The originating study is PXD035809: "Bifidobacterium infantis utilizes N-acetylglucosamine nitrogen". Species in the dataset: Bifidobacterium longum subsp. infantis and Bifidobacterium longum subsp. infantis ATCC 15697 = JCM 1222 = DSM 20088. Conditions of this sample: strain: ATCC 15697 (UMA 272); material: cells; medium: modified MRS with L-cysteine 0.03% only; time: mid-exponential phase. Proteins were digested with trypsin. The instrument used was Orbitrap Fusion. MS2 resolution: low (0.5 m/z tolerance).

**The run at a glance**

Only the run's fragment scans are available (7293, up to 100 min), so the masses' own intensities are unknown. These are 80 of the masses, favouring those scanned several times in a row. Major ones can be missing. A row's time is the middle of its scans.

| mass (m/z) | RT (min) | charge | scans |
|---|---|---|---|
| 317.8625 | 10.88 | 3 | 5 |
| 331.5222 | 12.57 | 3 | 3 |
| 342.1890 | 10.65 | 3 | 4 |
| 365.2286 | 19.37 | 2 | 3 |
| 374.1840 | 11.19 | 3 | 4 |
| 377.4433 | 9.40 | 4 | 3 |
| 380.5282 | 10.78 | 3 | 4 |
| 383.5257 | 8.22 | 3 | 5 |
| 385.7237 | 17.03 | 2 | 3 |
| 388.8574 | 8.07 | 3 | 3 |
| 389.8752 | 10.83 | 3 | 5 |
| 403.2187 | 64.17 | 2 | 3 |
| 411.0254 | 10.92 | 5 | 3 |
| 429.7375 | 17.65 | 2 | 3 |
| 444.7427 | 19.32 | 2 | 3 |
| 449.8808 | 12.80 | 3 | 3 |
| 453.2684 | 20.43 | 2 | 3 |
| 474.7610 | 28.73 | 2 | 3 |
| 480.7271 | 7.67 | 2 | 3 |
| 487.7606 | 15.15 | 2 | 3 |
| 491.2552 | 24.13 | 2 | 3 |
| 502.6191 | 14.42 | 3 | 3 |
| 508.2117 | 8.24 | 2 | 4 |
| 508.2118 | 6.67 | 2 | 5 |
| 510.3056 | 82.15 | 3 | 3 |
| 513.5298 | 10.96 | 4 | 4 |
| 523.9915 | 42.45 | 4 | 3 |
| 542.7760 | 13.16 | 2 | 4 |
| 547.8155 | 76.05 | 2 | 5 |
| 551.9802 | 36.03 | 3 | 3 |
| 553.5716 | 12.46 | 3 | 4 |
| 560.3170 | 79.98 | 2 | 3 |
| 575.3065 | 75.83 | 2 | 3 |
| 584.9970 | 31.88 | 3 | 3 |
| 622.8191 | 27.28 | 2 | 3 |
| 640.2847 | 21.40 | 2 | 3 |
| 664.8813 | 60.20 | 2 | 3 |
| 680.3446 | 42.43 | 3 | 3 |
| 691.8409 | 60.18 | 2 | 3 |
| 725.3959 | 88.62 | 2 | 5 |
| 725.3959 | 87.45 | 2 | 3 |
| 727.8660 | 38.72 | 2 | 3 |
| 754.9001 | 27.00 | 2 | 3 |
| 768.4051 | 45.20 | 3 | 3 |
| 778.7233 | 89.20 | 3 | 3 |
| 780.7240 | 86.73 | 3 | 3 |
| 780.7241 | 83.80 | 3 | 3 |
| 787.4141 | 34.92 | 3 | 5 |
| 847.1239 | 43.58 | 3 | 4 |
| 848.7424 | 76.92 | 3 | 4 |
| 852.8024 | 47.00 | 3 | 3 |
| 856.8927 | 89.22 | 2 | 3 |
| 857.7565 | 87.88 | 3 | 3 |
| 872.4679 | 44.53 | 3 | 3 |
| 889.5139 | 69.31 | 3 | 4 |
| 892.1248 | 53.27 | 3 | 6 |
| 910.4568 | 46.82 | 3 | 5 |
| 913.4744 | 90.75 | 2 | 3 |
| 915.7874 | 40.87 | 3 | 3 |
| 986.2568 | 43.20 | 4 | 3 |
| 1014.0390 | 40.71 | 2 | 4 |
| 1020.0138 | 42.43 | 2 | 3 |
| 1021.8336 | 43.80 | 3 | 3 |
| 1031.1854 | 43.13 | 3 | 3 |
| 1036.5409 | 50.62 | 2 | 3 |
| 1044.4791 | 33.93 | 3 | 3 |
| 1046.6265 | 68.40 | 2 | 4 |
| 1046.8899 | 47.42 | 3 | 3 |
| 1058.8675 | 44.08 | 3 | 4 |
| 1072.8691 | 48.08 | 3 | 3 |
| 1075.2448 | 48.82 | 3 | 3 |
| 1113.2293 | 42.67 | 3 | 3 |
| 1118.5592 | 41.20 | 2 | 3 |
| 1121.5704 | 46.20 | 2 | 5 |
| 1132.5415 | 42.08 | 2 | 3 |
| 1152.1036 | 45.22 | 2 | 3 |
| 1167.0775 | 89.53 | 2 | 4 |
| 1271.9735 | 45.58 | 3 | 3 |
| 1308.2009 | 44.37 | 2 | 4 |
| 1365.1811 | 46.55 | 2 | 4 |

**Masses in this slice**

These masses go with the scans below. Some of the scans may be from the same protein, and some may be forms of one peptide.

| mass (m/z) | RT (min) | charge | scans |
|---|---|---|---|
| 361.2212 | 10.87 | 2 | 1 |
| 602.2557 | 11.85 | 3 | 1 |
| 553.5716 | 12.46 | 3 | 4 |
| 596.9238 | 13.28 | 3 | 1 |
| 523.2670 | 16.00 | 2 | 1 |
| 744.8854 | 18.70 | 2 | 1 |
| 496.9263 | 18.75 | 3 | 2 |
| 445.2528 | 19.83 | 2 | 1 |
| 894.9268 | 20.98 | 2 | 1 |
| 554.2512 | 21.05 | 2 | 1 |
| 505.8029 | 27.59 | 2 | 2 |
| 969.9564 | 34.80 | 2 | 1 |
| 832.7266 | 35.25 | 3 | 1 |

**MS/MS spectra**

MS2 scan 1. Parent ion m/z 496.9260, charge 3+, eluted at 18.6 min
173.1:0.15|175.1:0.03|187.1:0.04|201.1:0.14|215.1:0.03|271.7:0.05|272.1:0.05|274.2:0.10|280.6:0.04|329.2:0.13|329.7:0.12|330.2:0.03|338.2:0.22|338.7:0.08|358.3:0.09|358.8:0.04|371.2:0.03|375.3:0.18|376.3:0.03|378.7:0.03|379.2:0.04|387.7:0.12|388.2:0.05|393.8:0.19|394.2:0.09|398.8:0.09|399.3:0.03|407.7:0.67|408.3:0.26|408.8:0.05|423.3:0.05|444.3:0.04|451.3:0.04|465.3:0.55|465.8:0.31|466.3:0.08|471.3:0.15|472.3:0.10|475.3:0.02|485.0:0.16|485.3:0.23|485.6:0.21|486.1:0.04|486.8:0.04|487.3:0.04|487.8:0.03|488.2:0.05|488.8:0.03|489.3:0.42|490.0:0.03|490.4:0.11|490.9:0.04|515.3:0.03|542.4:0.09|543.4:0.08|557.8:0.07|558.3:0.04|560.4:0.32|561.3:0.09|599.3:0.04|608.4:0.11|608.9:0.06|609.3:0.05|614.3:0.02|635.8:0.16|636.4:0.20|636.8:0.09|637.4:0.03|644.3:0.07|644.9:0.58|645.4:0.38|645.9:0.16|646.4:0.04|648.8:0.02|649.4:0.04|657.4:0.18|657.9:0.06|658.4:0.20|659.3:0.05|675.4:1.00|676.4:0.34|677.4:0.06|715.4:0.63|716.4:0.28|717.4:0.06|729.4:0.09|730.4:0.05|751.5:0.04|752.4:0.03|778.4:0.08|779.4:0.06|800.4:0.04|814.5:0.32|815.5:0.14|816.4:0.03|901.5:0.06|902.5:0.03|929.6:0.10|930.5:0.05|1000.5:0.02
Peak annotations: 173.1 [a2] | 175.1 [y1] | 201.1 [b2] | 274.2 [y2] | 358.3 [b7^2 or y3-NH3] | 375.3 [y3] | 376.3 [y3 iso1] | 387.7 [y7^2] | 398.8 [b8-H2O^2] | 407.7 [b8^2] | 423.3 [y8^2] | 444.3 [b4] | 465.3 [b9^2] | 471.3 [y4-H2O] | 489.3 [y4] | 515.3 [b5] | 542.4 [y5-H2O] | 557.8 [b11^2] | 560.4 [y5] | 561.3 [y5 iso1] | 608.4 [b12^2] | 635.8 [y12-H2O^2] | 644.3 [b6] | 644.9 [y12^2] | 657.4 [y6-H2O] | 657.9 [b13^2] | 675.4 [y6] | 676.4 [y6 iso1] | 715.4 [b7] | 716.4 [b7 iso1] | 814.5 [b8] | 815.5 [b8 iso1] | 929.6 [b9] | 930.5 [b9 iso1] | 1000.5 [b10]
Peptide: SLDKAEAVDANTVR
ID confidence: firm
Not ruled out: none

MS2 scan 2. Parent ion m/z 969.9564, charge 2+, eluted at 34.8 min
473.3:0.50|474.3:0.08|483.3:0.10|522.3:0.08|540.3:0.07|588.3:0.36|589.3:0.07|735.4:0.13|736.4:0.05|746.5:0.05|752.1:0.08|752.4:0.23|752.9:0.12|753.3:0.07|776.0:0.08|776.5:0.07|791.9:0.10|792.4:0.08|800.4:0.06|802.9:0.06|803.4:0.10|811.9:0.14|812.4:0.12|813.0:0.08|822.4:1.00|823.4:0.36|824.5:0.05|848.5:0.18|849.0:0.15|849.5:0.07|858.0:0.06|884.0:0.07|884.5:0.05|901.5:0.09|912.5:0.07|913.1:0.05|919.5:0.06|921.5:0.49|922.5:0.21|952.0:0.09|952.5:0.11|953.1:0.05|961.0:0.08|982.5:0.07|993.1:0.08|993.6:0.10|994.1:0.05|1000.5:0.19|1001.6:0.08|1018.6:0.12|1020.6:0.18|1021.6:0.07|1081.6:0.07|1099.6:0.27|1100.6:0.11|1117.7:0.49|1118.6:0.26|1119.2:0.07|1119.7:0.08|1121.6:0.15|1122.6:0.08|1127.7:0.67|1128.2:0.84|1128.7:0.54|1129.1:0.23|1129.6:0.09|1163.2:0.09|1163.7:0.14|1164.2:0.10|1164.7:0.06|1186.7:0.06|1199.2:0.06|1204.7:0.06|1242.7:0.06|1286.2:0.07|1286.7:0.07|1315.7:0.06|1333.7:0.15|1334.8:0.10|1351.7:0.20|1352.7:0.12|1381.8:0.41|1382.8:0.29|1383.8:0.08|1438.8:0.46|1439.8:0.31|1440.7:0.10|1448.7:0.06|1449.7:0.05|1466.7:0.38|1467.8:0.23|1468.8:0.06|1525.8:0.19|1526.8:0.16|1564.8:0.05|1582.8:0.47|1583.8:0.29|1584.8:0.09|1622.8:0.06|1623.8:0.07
Peak annotations: 473.3 [y4] | 474.3 [y4 iso1] | 483.3 [b6-H2O] | 540.3 [b7-H2O] | 588.3 [y5] | 589.3 [y5 iso1] | 735.4 [y6] | 736.4 [y6 iso1] | 791.9 [y15^2] | 800.4 [b9-H2O] | 822.4 [y7] | 823.4 [y7 iso1] | 848.5 [y16^2] | 884.0 [y17^2] | 901.5 [b10-H2O] | 912.5 [y18^2] | 919.5 [b10] | 921.5 [y8] | 922.5 [y8 iso1] | 961.0 [precursor-H2O^2] | 1000.5 [b11-H2O] | 1018.6 [b11] | 1020.6 [y9] | 1021.6 [y9 iso1] | 1099.6 [b12-H2O] | 1117.7 [b12] | 1118.6 [b12 iso1] | 1121.6 [y10] | 1122.6 [y10 iso1] | 1186.7 [b13-H2O] | 1204.7 [b13] | 1333.7 [b14-H2O] | 1334.8 [b14-H2O iso1] | 1351.7 [b14] | 1352.7 [b14 iso1] | 1381.8 [y12] | 1382.8 [y12 iso1] | 1438.8 [y13] | 1439.8 [y13 iso1] | 1448.7 [b15-H2O] | 1466.7 [b15] | 1467.8 [b15 iso1] | 1525.8 [y14] | 1526.8 [y14 iso1] | 1564.8 [y15-H2O] | 1582.8 [y15] | 1583.8 [y15 iso1]
Peptide: N(deam)GALGSGPYTVVSFDPNDK
ID confidence: firm
Not ruled out: none

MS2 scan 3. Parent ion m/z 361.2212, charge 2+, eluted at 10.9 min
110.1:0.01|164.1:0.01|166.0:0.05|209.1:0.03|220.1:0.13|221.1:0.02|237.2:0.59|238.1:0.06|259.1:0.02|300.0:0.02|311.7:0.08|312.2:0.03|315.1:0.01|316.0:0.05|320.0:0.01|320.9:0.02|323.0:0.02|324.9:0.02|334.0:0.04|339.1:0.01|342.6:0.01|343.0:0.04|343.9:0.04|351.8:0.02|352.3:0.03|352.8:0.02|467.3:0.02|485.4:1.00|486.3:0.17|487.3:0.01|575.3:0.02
Peak annotations: 209.1 [a2] | 220.1 [b2-NH3] | 237.2 [b2] | 311.7 [y6^2] | 352.3 [precursor-H2O^2] | 467.3 [y5-H2O] | 485.4 [y5] | 575.3 [b6]
Peptide: VHPGLAK
ID confidence: firm
Not ruled out: none

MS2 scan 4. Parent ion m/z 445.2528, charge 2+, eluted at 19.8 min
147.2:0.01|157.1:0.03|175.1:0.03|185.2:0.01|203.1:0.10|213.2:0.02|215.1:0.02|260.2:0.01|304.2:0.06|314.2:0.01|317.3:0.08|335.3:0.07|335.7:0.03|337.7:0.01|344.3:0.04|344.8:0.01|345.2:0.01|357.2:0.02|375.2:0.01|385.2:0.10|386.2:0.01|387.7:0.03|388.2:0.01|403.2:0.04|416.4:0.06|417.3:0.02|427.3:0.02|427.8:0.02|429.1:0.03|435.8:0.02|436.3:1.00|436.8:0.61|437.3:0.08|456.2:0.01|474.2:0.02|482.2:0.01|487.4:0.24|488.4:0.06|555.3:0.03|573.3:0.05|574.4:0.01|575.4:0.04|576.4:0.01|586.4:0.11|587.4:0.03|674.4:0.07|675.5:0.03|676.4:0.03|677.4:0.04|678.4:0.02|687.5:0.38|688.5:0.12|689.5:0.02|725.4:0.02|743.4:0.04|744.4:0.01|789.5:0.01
Peak annotations: 147.2 [y1] | 175.1 [a2] | 203.1 [b2] | 304.2 [b3] | 317.3 [y3] | 344.3 [y7^2] | 385.2 [b4-H2O] | 386.2 [b4-H2O iso1] | 403.2 [b4] | 416.4 [y4] | 417.3 [y4 iso1] | 436.3 [precursor-H2O^2] | 474.2 [b5] | 487.4 [y5] | 488.4 [y5 iso1] | 555.3 [b6-H2O] | 573.3 [b6] | 574.4 [b6 iso1] | 586.4 [y6] | 587.4 [y6 iso1] | 687.5 [y7] | 688.5 [y7 iso1] | 725.4 [b8-H2O] | 743.4 [b8] | 744.4 [b8 iso1]
Peptide: SDTVAVGLK
ID confidence: firm
Not ruled out: none

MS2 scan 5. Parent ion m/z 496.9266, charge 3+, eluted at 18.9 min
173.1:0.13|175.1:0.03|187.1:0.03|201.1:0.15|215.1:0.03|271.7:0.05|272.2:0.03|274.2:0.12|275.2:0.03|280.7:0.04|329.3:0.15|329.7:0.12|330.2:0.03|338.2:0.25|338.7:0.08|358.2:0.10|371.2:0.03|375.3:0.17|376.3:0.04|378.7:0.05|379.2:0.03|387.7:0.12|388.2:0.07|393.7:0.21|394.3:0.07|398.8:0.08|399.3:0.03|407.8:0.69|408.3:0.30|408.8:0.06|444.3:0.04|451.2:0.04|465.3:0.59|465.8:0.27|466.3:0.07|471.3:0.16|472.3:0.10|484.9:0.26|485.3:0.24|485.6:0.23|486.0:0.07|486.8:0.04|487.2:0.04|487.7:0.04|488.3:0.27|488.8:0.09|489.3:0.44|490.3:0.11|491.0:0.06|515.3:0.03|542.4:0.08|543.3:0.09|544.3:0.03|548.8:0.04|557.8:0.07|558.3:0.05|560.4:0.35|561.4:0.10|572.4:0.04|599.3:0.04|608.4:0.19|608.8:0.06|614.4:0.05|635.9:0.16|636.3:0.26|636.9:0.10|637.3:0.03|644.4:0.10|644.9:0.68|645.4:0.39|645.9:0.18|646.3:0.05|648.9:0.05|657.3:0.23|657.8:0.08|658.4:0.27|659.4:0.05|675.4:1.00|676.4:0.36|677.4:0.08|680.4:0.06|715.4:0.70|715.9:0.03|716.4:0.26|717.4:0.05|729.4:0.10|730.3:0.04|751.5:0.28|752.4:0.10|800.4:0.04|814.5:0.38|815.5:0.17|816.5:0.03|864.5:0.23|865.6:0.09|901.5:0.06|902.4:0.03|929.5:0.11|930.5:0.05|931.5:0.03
Same precursor as scan 1 and at about the same time. The peaks in common include scan 1's y1, y2, y3, y4, y5, y6, y7^2 and y12^2.
Peak annotations: 173.1 [a2] | 175.1 [y1] | 201.1 [b2] | 274.2 [y2] | 338.2 [y6^2] | 358.2 [b7^2 or y3-NH3] | 375.3 [y3] | 376.3 [y3 iso1] | 387.7 [y7^2] | 398.8 [b8-H2O^2] | 407.8 [b8^2] | 444.3 [b4] | 465.3 [b9^2] | 471.3 [y4-H2O] | 489.3 [y4] | 490.3 [y4 iso1] | 515.3 [b5] | 543.3 [y5-NH3] | 544.3 [y5-NH3 iso1] | 557.8 [b11^2] | 560.4 [y5] | 561.4 [y5 iso1] | 608.4 [b12^2] | 644.4 [b6] | 644.9 [y12^2] | 657.3 [y6-H2O] | 675.4 [y6] | 676.4 [y6 iso1] | 715.4 [b7] | 814.5 [b8] | 815.5 [b8 iso1] | 929.5 [b9] | 930.5 [b9 iso1]
Peptide: SLDKAEAVDANTVR
ID confidence: firm
Not ruled out: none

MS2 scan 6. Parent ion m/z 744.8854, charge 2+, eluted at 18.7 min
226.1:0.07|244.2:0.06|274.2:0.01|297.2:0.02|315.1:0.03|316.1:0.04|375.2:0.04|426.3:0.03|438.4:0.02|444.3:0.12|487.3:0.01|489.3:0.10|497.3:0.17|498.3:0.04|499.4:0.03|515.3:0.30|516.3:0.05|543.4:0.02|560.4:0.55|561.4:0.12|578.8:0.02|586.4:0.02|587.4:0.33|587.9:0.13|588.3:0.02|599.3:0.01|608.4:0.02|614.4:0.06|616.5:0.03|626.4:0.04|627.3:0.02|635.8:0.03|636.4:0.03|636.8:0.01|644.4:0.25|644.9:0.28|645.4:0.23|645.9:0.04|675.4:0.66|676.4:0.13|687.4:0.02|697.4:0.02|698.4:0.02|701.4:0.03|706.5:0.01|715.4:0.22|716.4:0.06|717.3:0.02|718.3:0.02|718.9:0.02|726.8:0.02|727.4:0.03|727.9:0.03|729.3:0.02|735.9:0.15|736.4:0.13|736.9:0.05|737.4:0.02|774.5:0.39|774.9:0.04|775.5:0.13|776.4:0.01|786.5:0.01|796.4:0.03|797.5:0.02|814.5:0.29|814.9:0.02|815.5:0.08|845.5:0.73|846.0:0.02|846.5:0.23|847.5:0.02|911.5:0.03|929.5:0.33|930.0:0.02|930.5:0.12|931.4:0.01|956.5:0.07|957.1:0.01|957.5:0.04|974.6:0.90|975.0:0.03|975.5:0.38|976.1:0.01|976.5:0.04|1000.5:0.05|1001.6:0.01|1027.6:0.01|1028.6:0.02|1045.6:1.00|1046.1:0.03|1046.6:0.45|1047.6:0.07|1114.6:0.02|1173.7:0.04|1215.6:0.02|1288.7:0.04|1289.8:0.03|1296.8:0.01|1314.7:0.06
The same neutral mass as scan 1, at another charge and at about the same time. The peaks in common include that scan's b8, b9, b10, y3, y4, y5, y6 and y12^2.
Peak annotations: 316.1 [b3] | 375.2 [y3] | 426.3 [b4-H2O] | 444.3 [b4] | 489.3 [y4] | 497.3 [b5-H2O] | 515.3 [b5] | 516.3 [b5 iso1] | 560.4 [y5] | 561.4 [y5 iso1] | 587.4 [y11^2] | 616.5 [a6] | 626.4 [b6-H2O] | 644.4 [b6] | 644.9 [y12^2] | 675.4 [y6] | 676.4 [y6 iso1] | 697.4 [b7-H2O] | 701.4 [y13^2] | 715.4 [b7] | 716.4 [b7 iso1] | 735.9 [precursor-H2O^2] | 774.5 [y7] | 796.4 [b8-H2O] | 814.5 [b8] | 845.5 [y8] | 911.5 [b9-H2O] | 929.5 [b9] | 956.5 [y9-H2O] | 974.6 [y9] | 1000.5 [b10] | 1001.6 [b10 iso1] | 1045.6 [y10] | 1114.6 [b11] | 1173.7 [y11] | 1215.6 [b12] | 1288.7 [y12] | 1289.8 [y12 iso1] | 1314.7 [b13]
Peptide: SLDKAEAVDANTVR
ID confidence: firm
Not ruled out: none

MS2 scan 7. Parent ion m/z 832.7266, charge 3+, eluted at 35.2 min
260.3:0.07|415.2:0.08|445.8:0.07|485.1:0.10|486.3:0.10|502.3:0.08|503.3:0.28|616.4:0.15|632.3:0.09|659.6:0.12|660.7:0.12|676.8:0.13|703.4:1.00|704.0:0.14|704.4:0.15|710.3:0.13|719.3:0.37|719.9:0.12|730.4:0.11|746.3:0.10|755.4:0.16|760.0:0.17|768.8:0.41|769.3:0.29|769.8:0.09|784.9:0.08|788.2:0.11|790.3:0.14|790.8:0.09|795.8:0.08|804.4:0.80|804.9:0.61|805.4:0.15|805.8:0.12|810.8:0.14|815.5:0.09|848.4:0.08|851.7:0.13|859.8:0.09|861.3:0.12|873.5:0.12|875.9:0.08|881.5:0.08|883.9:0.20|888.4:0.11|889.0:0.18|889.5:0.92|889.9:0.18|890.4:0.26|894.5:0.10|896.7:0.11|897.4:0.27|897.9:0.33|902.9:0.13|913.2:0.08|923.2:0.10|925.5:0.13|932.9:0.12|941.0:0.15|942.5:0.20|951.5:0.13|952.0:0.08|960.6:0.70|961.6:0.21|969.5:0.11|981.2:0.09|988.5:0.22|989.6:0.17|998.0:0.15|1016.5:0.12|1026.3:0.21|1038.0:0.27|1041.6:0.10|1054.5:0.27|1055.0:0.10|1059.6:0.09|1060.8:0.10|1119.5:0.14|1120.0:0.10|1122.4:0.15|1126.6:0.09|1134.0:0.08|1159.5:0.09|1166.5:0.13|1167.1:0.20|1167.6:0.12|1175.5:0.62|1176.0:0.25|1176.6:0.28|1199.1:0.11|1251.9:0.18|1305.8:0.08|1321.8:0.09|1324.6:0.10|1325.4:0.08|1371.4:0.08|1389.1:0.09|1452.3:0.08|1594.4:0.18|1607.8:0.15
Peak annotations: 260.3 [y2] | 503.3 [y4] | 616.4 [y5] | 703.4 [y6] | 719.3 [b13^2] | 768.8 [b14^2] | 804.4 [b15^2] | 889.5 [y7] | 894.5 [b8] | 897.4 [b16^2] | 941.0 [b17^2] | 942.5 [y8-H2O] | 952.0 [y17^2] | 960.6 [y8] | 961.6 [y8 iso1] | 1041.6 [y9-H2O] | 1054.5 [b19^2] | 1059.6 [y9] | 1122.4 [b10] | 1175.5 [b21^2] | 1607.8 [b15]
Peptide: MNFSNGDKLDAEDVAWSINELK
ID confidence: firm
Not ruled out: none

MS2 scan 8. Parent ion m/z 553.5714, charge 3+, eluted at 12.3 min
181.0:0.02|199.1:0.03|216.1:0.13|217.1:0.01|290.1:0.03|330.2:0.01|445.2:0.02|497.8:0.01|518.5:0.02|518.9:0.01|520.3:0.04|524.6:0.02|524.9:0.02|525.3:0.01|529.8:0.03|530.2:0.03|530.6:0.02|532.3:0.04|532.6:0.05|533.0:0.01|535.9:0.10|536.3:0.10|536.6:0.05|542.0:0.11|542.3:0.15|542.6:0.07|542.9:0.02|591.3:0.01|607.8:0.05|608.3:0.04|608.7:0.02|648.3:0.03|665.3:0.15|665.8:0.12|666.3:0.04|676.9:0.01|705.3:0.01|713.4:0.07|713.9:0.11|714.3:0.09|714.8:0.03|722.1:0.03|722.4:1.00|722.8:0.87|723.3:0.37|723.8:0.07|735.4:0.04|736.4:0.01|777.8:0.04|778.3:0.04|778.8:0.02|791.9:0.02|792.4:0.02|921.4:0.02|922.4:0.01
Peak annotations: 199.1 [b2-NH3] | 216.1 [b2] | 290.1 [y2] | 520.3 [y4] | 529.8 [y10^2] | 607.8 [y12^2] | 648.3 [y6] | 665.3 [y13^2] | 713.4 [y14-H2O^2] | 722.4 [y14^2] | 735.4 [y7] | 736.4 [y7 iso1] | 921.4 [y9] | 922.4 [y9 iso1]
Peptide: SQNN(deam)GVHGESGATEDR
ID confidence: good
Not ruled out: none

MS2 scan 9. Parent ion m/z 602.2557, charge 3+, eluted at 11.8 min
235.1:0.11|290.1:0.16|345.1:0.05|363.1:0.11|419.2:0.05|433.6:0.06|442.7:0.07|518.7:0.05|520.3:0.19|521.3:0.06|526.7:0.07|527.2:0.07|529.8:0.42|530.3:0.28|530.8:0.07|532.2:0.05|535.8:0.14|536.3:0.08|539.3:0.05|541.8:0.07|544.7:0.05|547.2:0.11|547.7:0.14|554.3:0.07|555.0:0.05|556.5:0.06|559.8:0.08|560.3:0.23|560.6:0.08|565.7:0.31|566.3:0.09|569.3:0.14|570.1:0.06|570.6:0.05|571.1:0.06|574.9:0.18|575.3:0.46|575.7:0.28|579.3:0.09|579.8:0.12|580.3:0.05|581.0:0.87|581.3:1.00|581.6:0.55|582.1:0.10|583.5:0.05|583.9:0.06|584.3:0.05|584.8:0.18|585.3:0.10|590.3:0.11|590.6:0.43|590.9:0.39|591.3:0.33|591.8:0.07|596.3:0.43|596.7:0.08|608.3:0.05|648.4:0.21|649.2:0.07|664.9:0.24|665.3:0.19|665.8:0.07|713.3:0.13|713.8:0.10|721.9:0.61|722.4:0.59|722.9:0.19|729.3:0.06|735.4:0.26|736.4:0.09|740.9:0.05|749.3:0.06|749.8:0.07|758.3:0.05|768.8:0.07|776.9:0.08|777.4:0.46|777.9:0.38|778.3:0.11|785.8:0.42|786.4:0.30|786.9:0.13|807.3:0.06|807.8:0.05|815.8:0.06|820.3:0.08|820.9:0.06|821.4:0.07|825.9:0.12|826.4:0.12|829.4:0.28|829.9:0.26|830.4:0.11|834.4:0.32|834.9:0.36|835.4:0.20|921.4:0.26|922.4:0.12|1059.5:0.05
Against scan 8, the neutral mass is about 146.05 Da heavier. Shared peaks include scan 8's y2, y4, y6, y7, y9, y10^2, y13^2 and y14^2.
Peak annotations: 235.1 [b2] | 290.1 [y2] | 345.1 [b3-H2O] | 363.1 [b3] | 419.2 [y3] | 442.7 [b8^2] | 520.3 [y4] | 521.3 [y4 iso1] | 529.8 [y10^2] | 535.8 [b10^2] | 579.3 [b11^2 or y11^2] | 591.3 [y5] | 596.3 [precursor-H2O^3] | 648.4 [y6] | 649.2 [y6 iso1] | 664.9 [y13^2] | 721.9 [y14^2] | 729.3 [b7-H2O] | 735.4 [y7] | 736.4 [y7 iso1] | 758.3 [b15^2] | 785.8 [y15^2] | 829.4 [y16^2] | 921.4 [y9] | 922.4 [y9 iso1]
Peptide: M(ox)SQNNGVHGESGATEDR
ID confidence: firm
Not ruled out: none

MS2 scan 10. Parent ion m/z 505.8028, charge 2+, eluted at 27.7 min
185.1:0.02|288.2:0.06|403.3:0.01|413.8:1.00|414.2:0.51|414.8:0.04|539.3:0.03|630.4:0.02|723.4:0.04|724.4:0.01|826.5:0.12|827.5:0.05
Peak annotations: 185.1 [b2] | 288.2 [y2] | 403.3 [y3] | 413.8 [y7^2] | 630.4 [y5] | 723.4 [b7] | 724.4 [b7 iso1] | 826.5 [y7] | 827.5 [y7 iso1]
Peptide: LAPVNLDIR
ID confidence: firm
Not ruled out: none

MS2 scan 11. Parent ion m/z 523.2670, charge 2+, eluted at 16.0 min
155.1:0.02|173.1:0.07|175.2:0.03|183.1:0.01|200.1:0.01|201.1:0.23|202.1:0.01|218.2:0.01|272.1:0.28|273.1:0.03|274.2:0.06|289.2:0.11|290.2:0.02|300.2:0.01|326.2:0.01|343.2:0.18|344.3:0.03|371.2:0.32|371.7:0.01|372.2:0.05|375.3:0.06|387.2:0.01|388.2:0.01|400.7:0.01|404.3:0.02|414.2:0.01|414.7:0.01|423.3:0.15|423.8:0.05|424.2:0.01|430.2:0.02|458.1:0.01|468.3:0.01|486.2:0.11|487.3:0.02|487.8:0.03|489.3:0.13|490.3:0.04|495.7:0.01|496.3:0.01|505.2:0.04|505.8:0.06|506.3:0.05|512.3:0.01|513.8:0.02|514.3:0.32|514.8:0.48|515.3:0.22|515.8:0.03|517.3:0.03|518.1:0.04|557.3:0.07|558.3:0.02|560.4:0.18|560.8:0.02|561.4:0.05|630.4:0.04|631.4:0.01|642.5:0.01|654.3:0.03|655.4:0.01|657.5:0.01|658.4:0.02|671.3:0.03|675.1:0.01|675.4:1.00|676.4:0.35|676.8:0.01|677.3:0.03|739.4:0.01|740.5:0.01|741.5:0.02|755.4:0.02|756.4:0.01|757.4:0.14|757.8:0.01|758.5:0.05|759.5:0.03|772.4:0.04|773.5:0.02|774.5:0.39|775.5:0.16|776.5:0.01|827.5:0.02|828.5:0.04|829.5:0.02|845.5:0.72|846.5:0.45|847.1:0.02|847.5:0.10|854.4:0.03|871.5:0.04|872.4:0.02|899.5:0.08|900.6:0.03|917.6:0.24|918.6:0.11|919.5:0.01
Relative to scan 1, the neutral mass is about 443.24 Da lighter. Shared peaks include scan 1's y1, y2, y3, y4, y5, y6 and y8^2. Moved by the same mass: scan 1's b6 to 201.1 (b2 here), b7 to 272.1 (b3 here), b8 to 371.2 (b4 here), b9 to 486.2 (b5 here), b10 to 557.3 (b6 here).
Peak annotations: 173.1 [a2] | 175.2 [y1] | 201.1 [b2] | 272.1 [b3] | 274.2 [y2] | 343.2 [a4] | 371.2 [b4] | 375.3 [y3] | 423.3 [y8^2] | 486.2 [b5] | 487.3 [b5 iso1] | 487.8 [y9^2] | 489.3 [y4] | 490.3 [y4 iso1] | 514.3 [precursor-H2O^2] | 557.3 [b6] | 558.3 [b6 iso1] | 560.4 [y5] | 654.3 [b7-NH3] | 655.4 [b7-NH3 iso1] | 658.4 [y6-NH3] | 671.3 [b7] | 675.4 [y6] | 676.4 [y6 iso1] | 757.4 [y7-NH3] | 772.4 [b8] | 773.5 [b8 iso1] | 774.5 [y7] | 775.5 [y7 iso1] | 828.5 [y8-NH3] | 829.5 [y8-NH3 iso1] | 845.5 [y8] | 846.5 [y8 iso1] | 854.4 [b9-NH3] | 871.5 [b9] | 872.4 [b9 iso1]
Peptide: AEAVDANTVR
ID confidence: firm
Not ruled out: none

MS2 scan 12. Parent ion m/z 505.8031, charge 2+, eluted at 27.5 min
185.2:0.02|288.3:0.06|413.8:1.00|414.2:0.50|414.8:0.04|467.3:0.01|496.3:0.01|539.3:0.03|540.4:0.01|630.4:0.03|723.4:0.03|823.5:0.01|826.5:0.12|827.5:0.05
Same precursor as scan 10 and at about the same time. Shared peaks include that scan's b2, b7, y2, y5, y7 and y7^2.
Peak annotations: 185.2 [b2] | 288.3 [y2] | 413.8 [y7^2] | 630.4 [y5] | 723.4 [b7] | 826.5 [y7] | 827.5 [y7 iso1]
Peptide: LAPVNLDIR
ID confidence: good
Not ruled out: none

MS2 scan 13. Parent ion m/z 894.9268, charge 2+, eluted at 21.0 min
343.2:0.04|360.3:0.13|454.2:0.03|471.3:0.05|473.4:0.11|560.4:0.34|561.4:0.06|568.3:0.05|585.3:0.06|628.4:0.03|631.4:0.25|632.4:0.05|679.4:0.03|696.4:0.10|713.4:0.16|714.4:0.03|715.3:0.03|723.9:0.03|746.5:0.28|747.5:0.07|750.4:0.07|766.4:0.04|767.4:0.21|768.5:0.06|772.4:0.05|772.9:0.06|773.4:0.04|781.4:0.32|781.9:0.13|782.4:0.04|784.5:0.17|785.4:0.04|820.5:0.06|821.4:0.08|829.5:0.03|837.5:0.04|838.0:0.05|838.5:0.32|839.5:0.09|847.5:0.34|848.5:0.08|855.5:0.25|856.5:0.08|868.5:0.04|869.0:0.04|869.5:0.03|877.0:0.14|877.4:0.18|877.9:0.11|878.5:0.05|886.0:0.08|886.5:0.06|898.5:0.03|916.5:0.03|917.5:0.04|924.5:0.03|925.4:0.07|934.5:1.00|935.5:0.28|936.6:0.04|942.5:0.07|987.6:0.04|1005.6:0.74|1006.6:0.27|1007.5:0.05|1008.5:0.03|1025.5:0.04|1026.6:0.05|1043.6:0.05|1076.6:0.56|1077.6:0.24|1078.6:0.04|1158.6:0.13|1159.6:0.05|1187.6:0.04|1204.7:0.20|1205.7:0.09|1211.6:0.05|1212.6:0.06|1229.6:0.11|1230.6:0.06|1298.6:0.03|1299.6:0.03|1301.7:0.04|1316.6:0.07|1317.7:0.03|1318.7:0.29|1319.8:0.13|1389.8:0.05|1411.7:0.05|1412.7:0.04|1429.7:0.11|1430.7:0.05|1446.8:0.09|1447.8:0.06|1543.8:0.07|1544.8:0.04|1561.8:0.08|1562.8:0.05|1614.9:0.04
Peak annotations: 360.3 [y3] | 454.2 [b5-NH3] | 471.3 [b5] | 473.4 [y4] | 560.4 [y5] | 561.4 [y5 iso1] | 568.3 [b6-NH3] | 585.3 [b6] | 631.4 [y6] | 632.4 [y6 iso1] | 696.4 [b7-NH3] | 713.4 [b7] | 714.4 [b7 iso1] | 723.9 [y15^2] | 746.5 [y7] | 747.5 [y7 iso1] | 766.4 [b8-H2O] | 767.4 [b8-NH3] | 768.5 [b8-NH3 iso1] | 781.4 [y16^2] | 784.5 [b8] | 785.4 [b8 iso1] | 837.5 [b9-H2O] | 838.0 [y17^2] | 847.5 [y8] | 848.5 [y8 iso1] | 855.5 [b9] | 856.5 [b9 iso1] | 886.0 [precursor-H2O^2] | 916.5 [y9-H2O] | 917.5 [y9-NH3] | 924.5 [b10-H2O] | 925.4 [b10-NH3] | 934.5 [y9] | 935.5 [y9 iso1] | 942.5 [b10] | 987.6 [y10-H2O] | 1005.6 [y10] | 1006.6 [y10 iso1] | 1025.5 [b11-H2O] | 1026.6 [b11-NH3] | 1043.6 [b11] | 1076.6 [y11] | 1077.6 [y11 iso1] | 1158.6 [b12] | 1159.6 [b12 iso1] | 1187.6 [y12-NH3] | 1204.7 [y12] | 1205.7 [y12 iso1] | 1211.6 [b13-H2O] | 1212.6 [b13-NH3] | 1229.6 [b13] | 1230.6 [b13 iso1] | 1298.6 [b14-H2O] | 1299.6 [b14-NH3] | 1301.7 [y13-NH3] | 1316.6 [b14] | 1317.7 [b14 iso1] | 1318.7 [y13] | 1319.8 [y13 iso1] | 1389.8 [y14] | 1411.7 [b15-H2O] | 1429.7 [b15] | 1430.7 [b15 iso1] | 1446.8 [y15] | 1447.8 [y15 iso1] | 1561.8 [y16] | 1562.8 [y16 iso1] | 1614.9 [b17]
Peptide: NIDGANQAASTDASLNAR
ID confidence: firm
Not ruled out: none

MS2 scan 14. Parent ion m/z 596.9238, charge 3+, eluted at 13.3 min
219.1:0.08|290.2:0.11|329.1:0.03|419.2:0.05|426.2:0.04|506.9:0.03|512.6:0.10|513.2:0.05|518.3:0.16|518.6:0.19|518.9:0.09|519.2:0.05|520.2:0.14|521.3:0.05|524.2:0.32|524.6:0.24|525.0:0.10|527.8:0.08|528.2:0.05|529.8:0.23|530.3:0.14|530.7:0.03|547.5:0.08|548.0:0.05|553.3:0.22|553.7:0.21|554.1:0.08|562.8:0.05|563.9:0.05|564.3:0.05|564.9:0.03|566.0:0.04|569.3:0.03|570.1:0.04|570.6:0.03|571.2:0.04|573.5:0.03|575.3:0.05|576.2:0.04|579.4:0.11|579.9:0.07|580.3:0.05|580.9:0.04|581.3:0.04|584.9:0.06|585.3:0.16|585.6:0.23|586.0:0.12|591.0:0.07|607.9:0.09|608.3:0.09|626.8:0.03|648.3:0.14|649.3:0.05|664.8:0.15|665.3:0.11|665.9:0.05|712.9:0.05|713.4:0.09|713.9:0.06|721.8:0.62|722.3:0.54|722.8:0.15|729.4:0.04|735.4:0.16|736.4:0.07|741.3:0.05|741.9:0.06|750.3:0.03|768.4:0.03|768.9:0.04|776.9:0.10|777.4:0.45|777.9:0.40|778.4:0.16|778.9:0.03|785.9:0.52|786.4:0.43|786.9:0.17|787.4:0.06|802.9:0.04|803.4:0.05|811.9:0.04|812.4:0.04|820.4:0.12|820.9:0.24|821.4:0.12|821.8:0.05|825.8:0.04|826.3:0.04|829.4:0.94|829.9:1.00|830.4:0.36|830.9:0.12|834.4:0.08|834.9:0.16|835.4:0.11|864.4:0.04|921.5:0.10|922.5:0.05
Compared with scan 9, the neutral mass is about 16.00 Da lighter. The peaks in common include that scan's y6, y7, y9, y10^2, y13^2, y14^2, y15^2 and y16^2. Shifted by that mass, divided by the ion's charge: that scan's b2 to 219.1, b10^2 to 527.8.
Peak annotations: 219.1 [b2] | 290.2 [y2] | 419.2 [y3] | 520.2 [y4] | 521.3 [y4 iso1] | 524.2 [y15^3] | 527.8 [b10^2] | 529.8 [y10^2] | 575.3 [b5] | 579.4 [y11^2] | 607.9 [y12^2] | 648.3 [y6] | 649.3 [y6 iso1] | 664.8 [y13^2] | 721.8 [y14^2] | 735.4 [y7] | 736.4 [y7 iso1] | 785.9 [y15^2] | 829.4 [y16^2] | 864.4 [y8] | 921.5 [y9] | 922.5 [y9 iso1]
Peptide: MSQNNGVHGESGATEDR
ID confidence: firm
Not ruled out: none

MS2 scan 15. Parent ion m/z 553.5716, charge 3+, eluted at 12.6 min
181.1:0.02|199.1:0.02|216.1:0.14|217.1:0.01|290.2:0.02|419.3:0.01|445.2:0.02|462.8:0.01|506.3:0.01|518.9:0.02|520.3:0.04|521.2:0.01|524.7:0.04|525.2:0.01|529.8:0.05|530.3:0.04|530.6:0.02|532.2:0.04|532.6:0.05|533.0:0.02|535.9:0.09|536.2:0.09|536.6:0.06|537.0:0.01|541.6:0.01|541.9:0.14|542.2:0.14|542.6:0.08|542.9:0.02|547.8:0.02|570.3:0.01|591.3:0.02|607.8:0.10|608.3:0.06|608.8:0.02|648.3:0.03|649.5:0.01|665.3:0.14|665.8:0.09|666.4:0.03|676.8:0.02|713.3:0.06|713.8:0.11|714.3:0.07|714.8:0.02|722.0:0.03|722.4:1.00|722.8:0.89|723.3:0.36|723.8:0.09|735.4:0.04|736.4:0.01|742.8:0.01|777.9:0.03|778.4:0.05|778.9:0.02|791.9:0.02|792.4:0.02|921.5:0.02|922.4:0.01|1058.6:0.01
Same precursor as scan 8 and at about the same time. Shared peaks include scan 8's y4, y6, y7, y9, y10^2, y12^2, y13^2 and y14^2.
Peak annotations: 216.1 [b2] | 290.2 [y2] | 445.2 [b4] | 520.3 [y4] | 521.2 [y4 iso1] | 529.8 [y10^2] | 607.8 [y12^2] | 648.3 [y6] | 649.5 [y6 iso1] | 665.3 [y13^2] | 713.3 [y14-H2O^2] | 722.4 [y14^2] | 735.4 [y7] | 736.4 [y7 iso1] | 921.5 [y9] | 922.4 [y9 iso1]
Peptide: SQNN(deam)GVHGESGATEDR
ID confidence: firm
Not ruled out: none

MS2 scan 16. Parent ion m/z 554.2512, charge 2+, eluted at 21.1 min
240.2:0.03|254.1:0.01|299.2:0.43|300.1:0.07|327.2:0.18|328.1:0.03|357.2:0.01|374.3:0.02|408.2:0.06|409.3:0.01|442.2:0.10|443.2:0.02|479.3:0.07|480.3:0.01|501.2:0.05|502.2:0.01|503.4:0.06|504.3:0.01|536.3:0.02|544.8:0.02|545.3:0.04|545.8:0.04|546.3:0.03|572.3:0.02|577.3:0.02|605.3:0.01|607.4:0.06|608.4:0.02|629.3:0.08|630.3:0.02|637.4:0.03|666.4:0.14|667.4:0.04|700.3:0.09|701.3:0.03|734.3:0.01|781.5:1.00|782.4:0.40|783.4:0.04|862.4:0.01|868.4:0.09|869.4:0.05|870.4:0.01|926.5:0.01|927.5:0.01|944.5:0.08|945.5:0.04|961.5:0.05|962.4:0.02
Peak annotations: 299.2 [a2] | 327.2 [b2] | 374.3 [y3] | 442.2 [b3] | 443.2 [b3 iso1] | 503.4 [y4] | 504.3 [y4 iso1] | 545.3 [precursor-H2O^2] | 605.3 [b4] | 666.4 [y5] | 667.4 [y5 iso1] | 734.3 [b5] | 781.5 [y6] | 782.4 [y6 iso1] | 862.4 [b6] | 961.5 [b7] | 962.4 [b7 iso1]
Peptide: YYDYEQVK
ID confidence: firm
Not ruled out: none

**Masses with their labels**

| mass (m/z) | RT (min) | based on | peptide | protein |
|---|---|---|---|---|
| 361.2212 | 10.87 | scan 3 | VHPGLAK | Extracellular solute-binding protein, family 5 (B7GUD3) |
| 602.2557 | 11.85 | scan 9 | M(ox)SQNNGVHGESGATEDR | Extracellular solute-binding protein, family 5 (B7GUD3) |
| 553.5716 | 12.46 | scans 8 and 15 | SQNN(deam)GVHGESGATEDR | Extracellular solute-binding protein, family 5 (B7GUD3) |
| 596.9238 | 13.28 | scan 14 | MSQNNGVHGESGATEDR | Extracellular solute-binding protein, family 5 (B7GUD3) |
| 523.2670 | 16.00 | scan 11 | AEAVDANTVR | Extracellular solute-binding protein, family 5 (B7GUD3) |
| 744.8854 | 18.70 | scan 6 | SLDKAEAVDANTVR | Extracellular solute-binding protein, family 5 (B7GUD3) |
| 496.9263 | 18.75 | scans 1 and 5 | SLDKAEAVDANTVR | Extracellular solute-binding protein, family 5 (B7GUD3) |
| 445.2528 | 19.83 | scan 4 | SDTVAVGLK | Extracellular solute-binding protein, family 5 (B7GUD3) |
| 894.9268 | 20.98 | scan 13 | NIDGANQAASTDASLNAR | Extracellular solute-binding protein, family 5 (B7GUD3) |
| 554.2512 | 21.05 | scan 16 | YYDYEQVK | Extracellular solute-binding protein, family 5 (B7GUD3) |
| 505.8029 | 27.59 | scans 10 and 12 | LAPVNLDIR | Extracellular solute-binding protein, family 5 (B7GUD3) |
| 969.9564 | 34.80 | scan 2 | N(deam)GALGSGPYTVVSFDPNDK | Extracellular solute-binding protein, family 5 (B7GUD3) |
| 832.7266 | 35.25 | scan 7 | MNFSNGDKLDAEDVAWSINELK | Extracellular solute-binding protein, family 5 (B7GUD3) |

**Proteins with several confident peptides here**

- Scans 1, 2, 3, 4, 5, 6, 7, 8, 9, 10, 11, 12, 13, 14, 15 and 16: 11 peptides of Extracellular solute-binding protein, family 5 (Blon_2012, B7GUD3). These scans cover residues 1-35, 87-104, 132-138, 157-178, 182-203 and 235-253 of its 554 residues.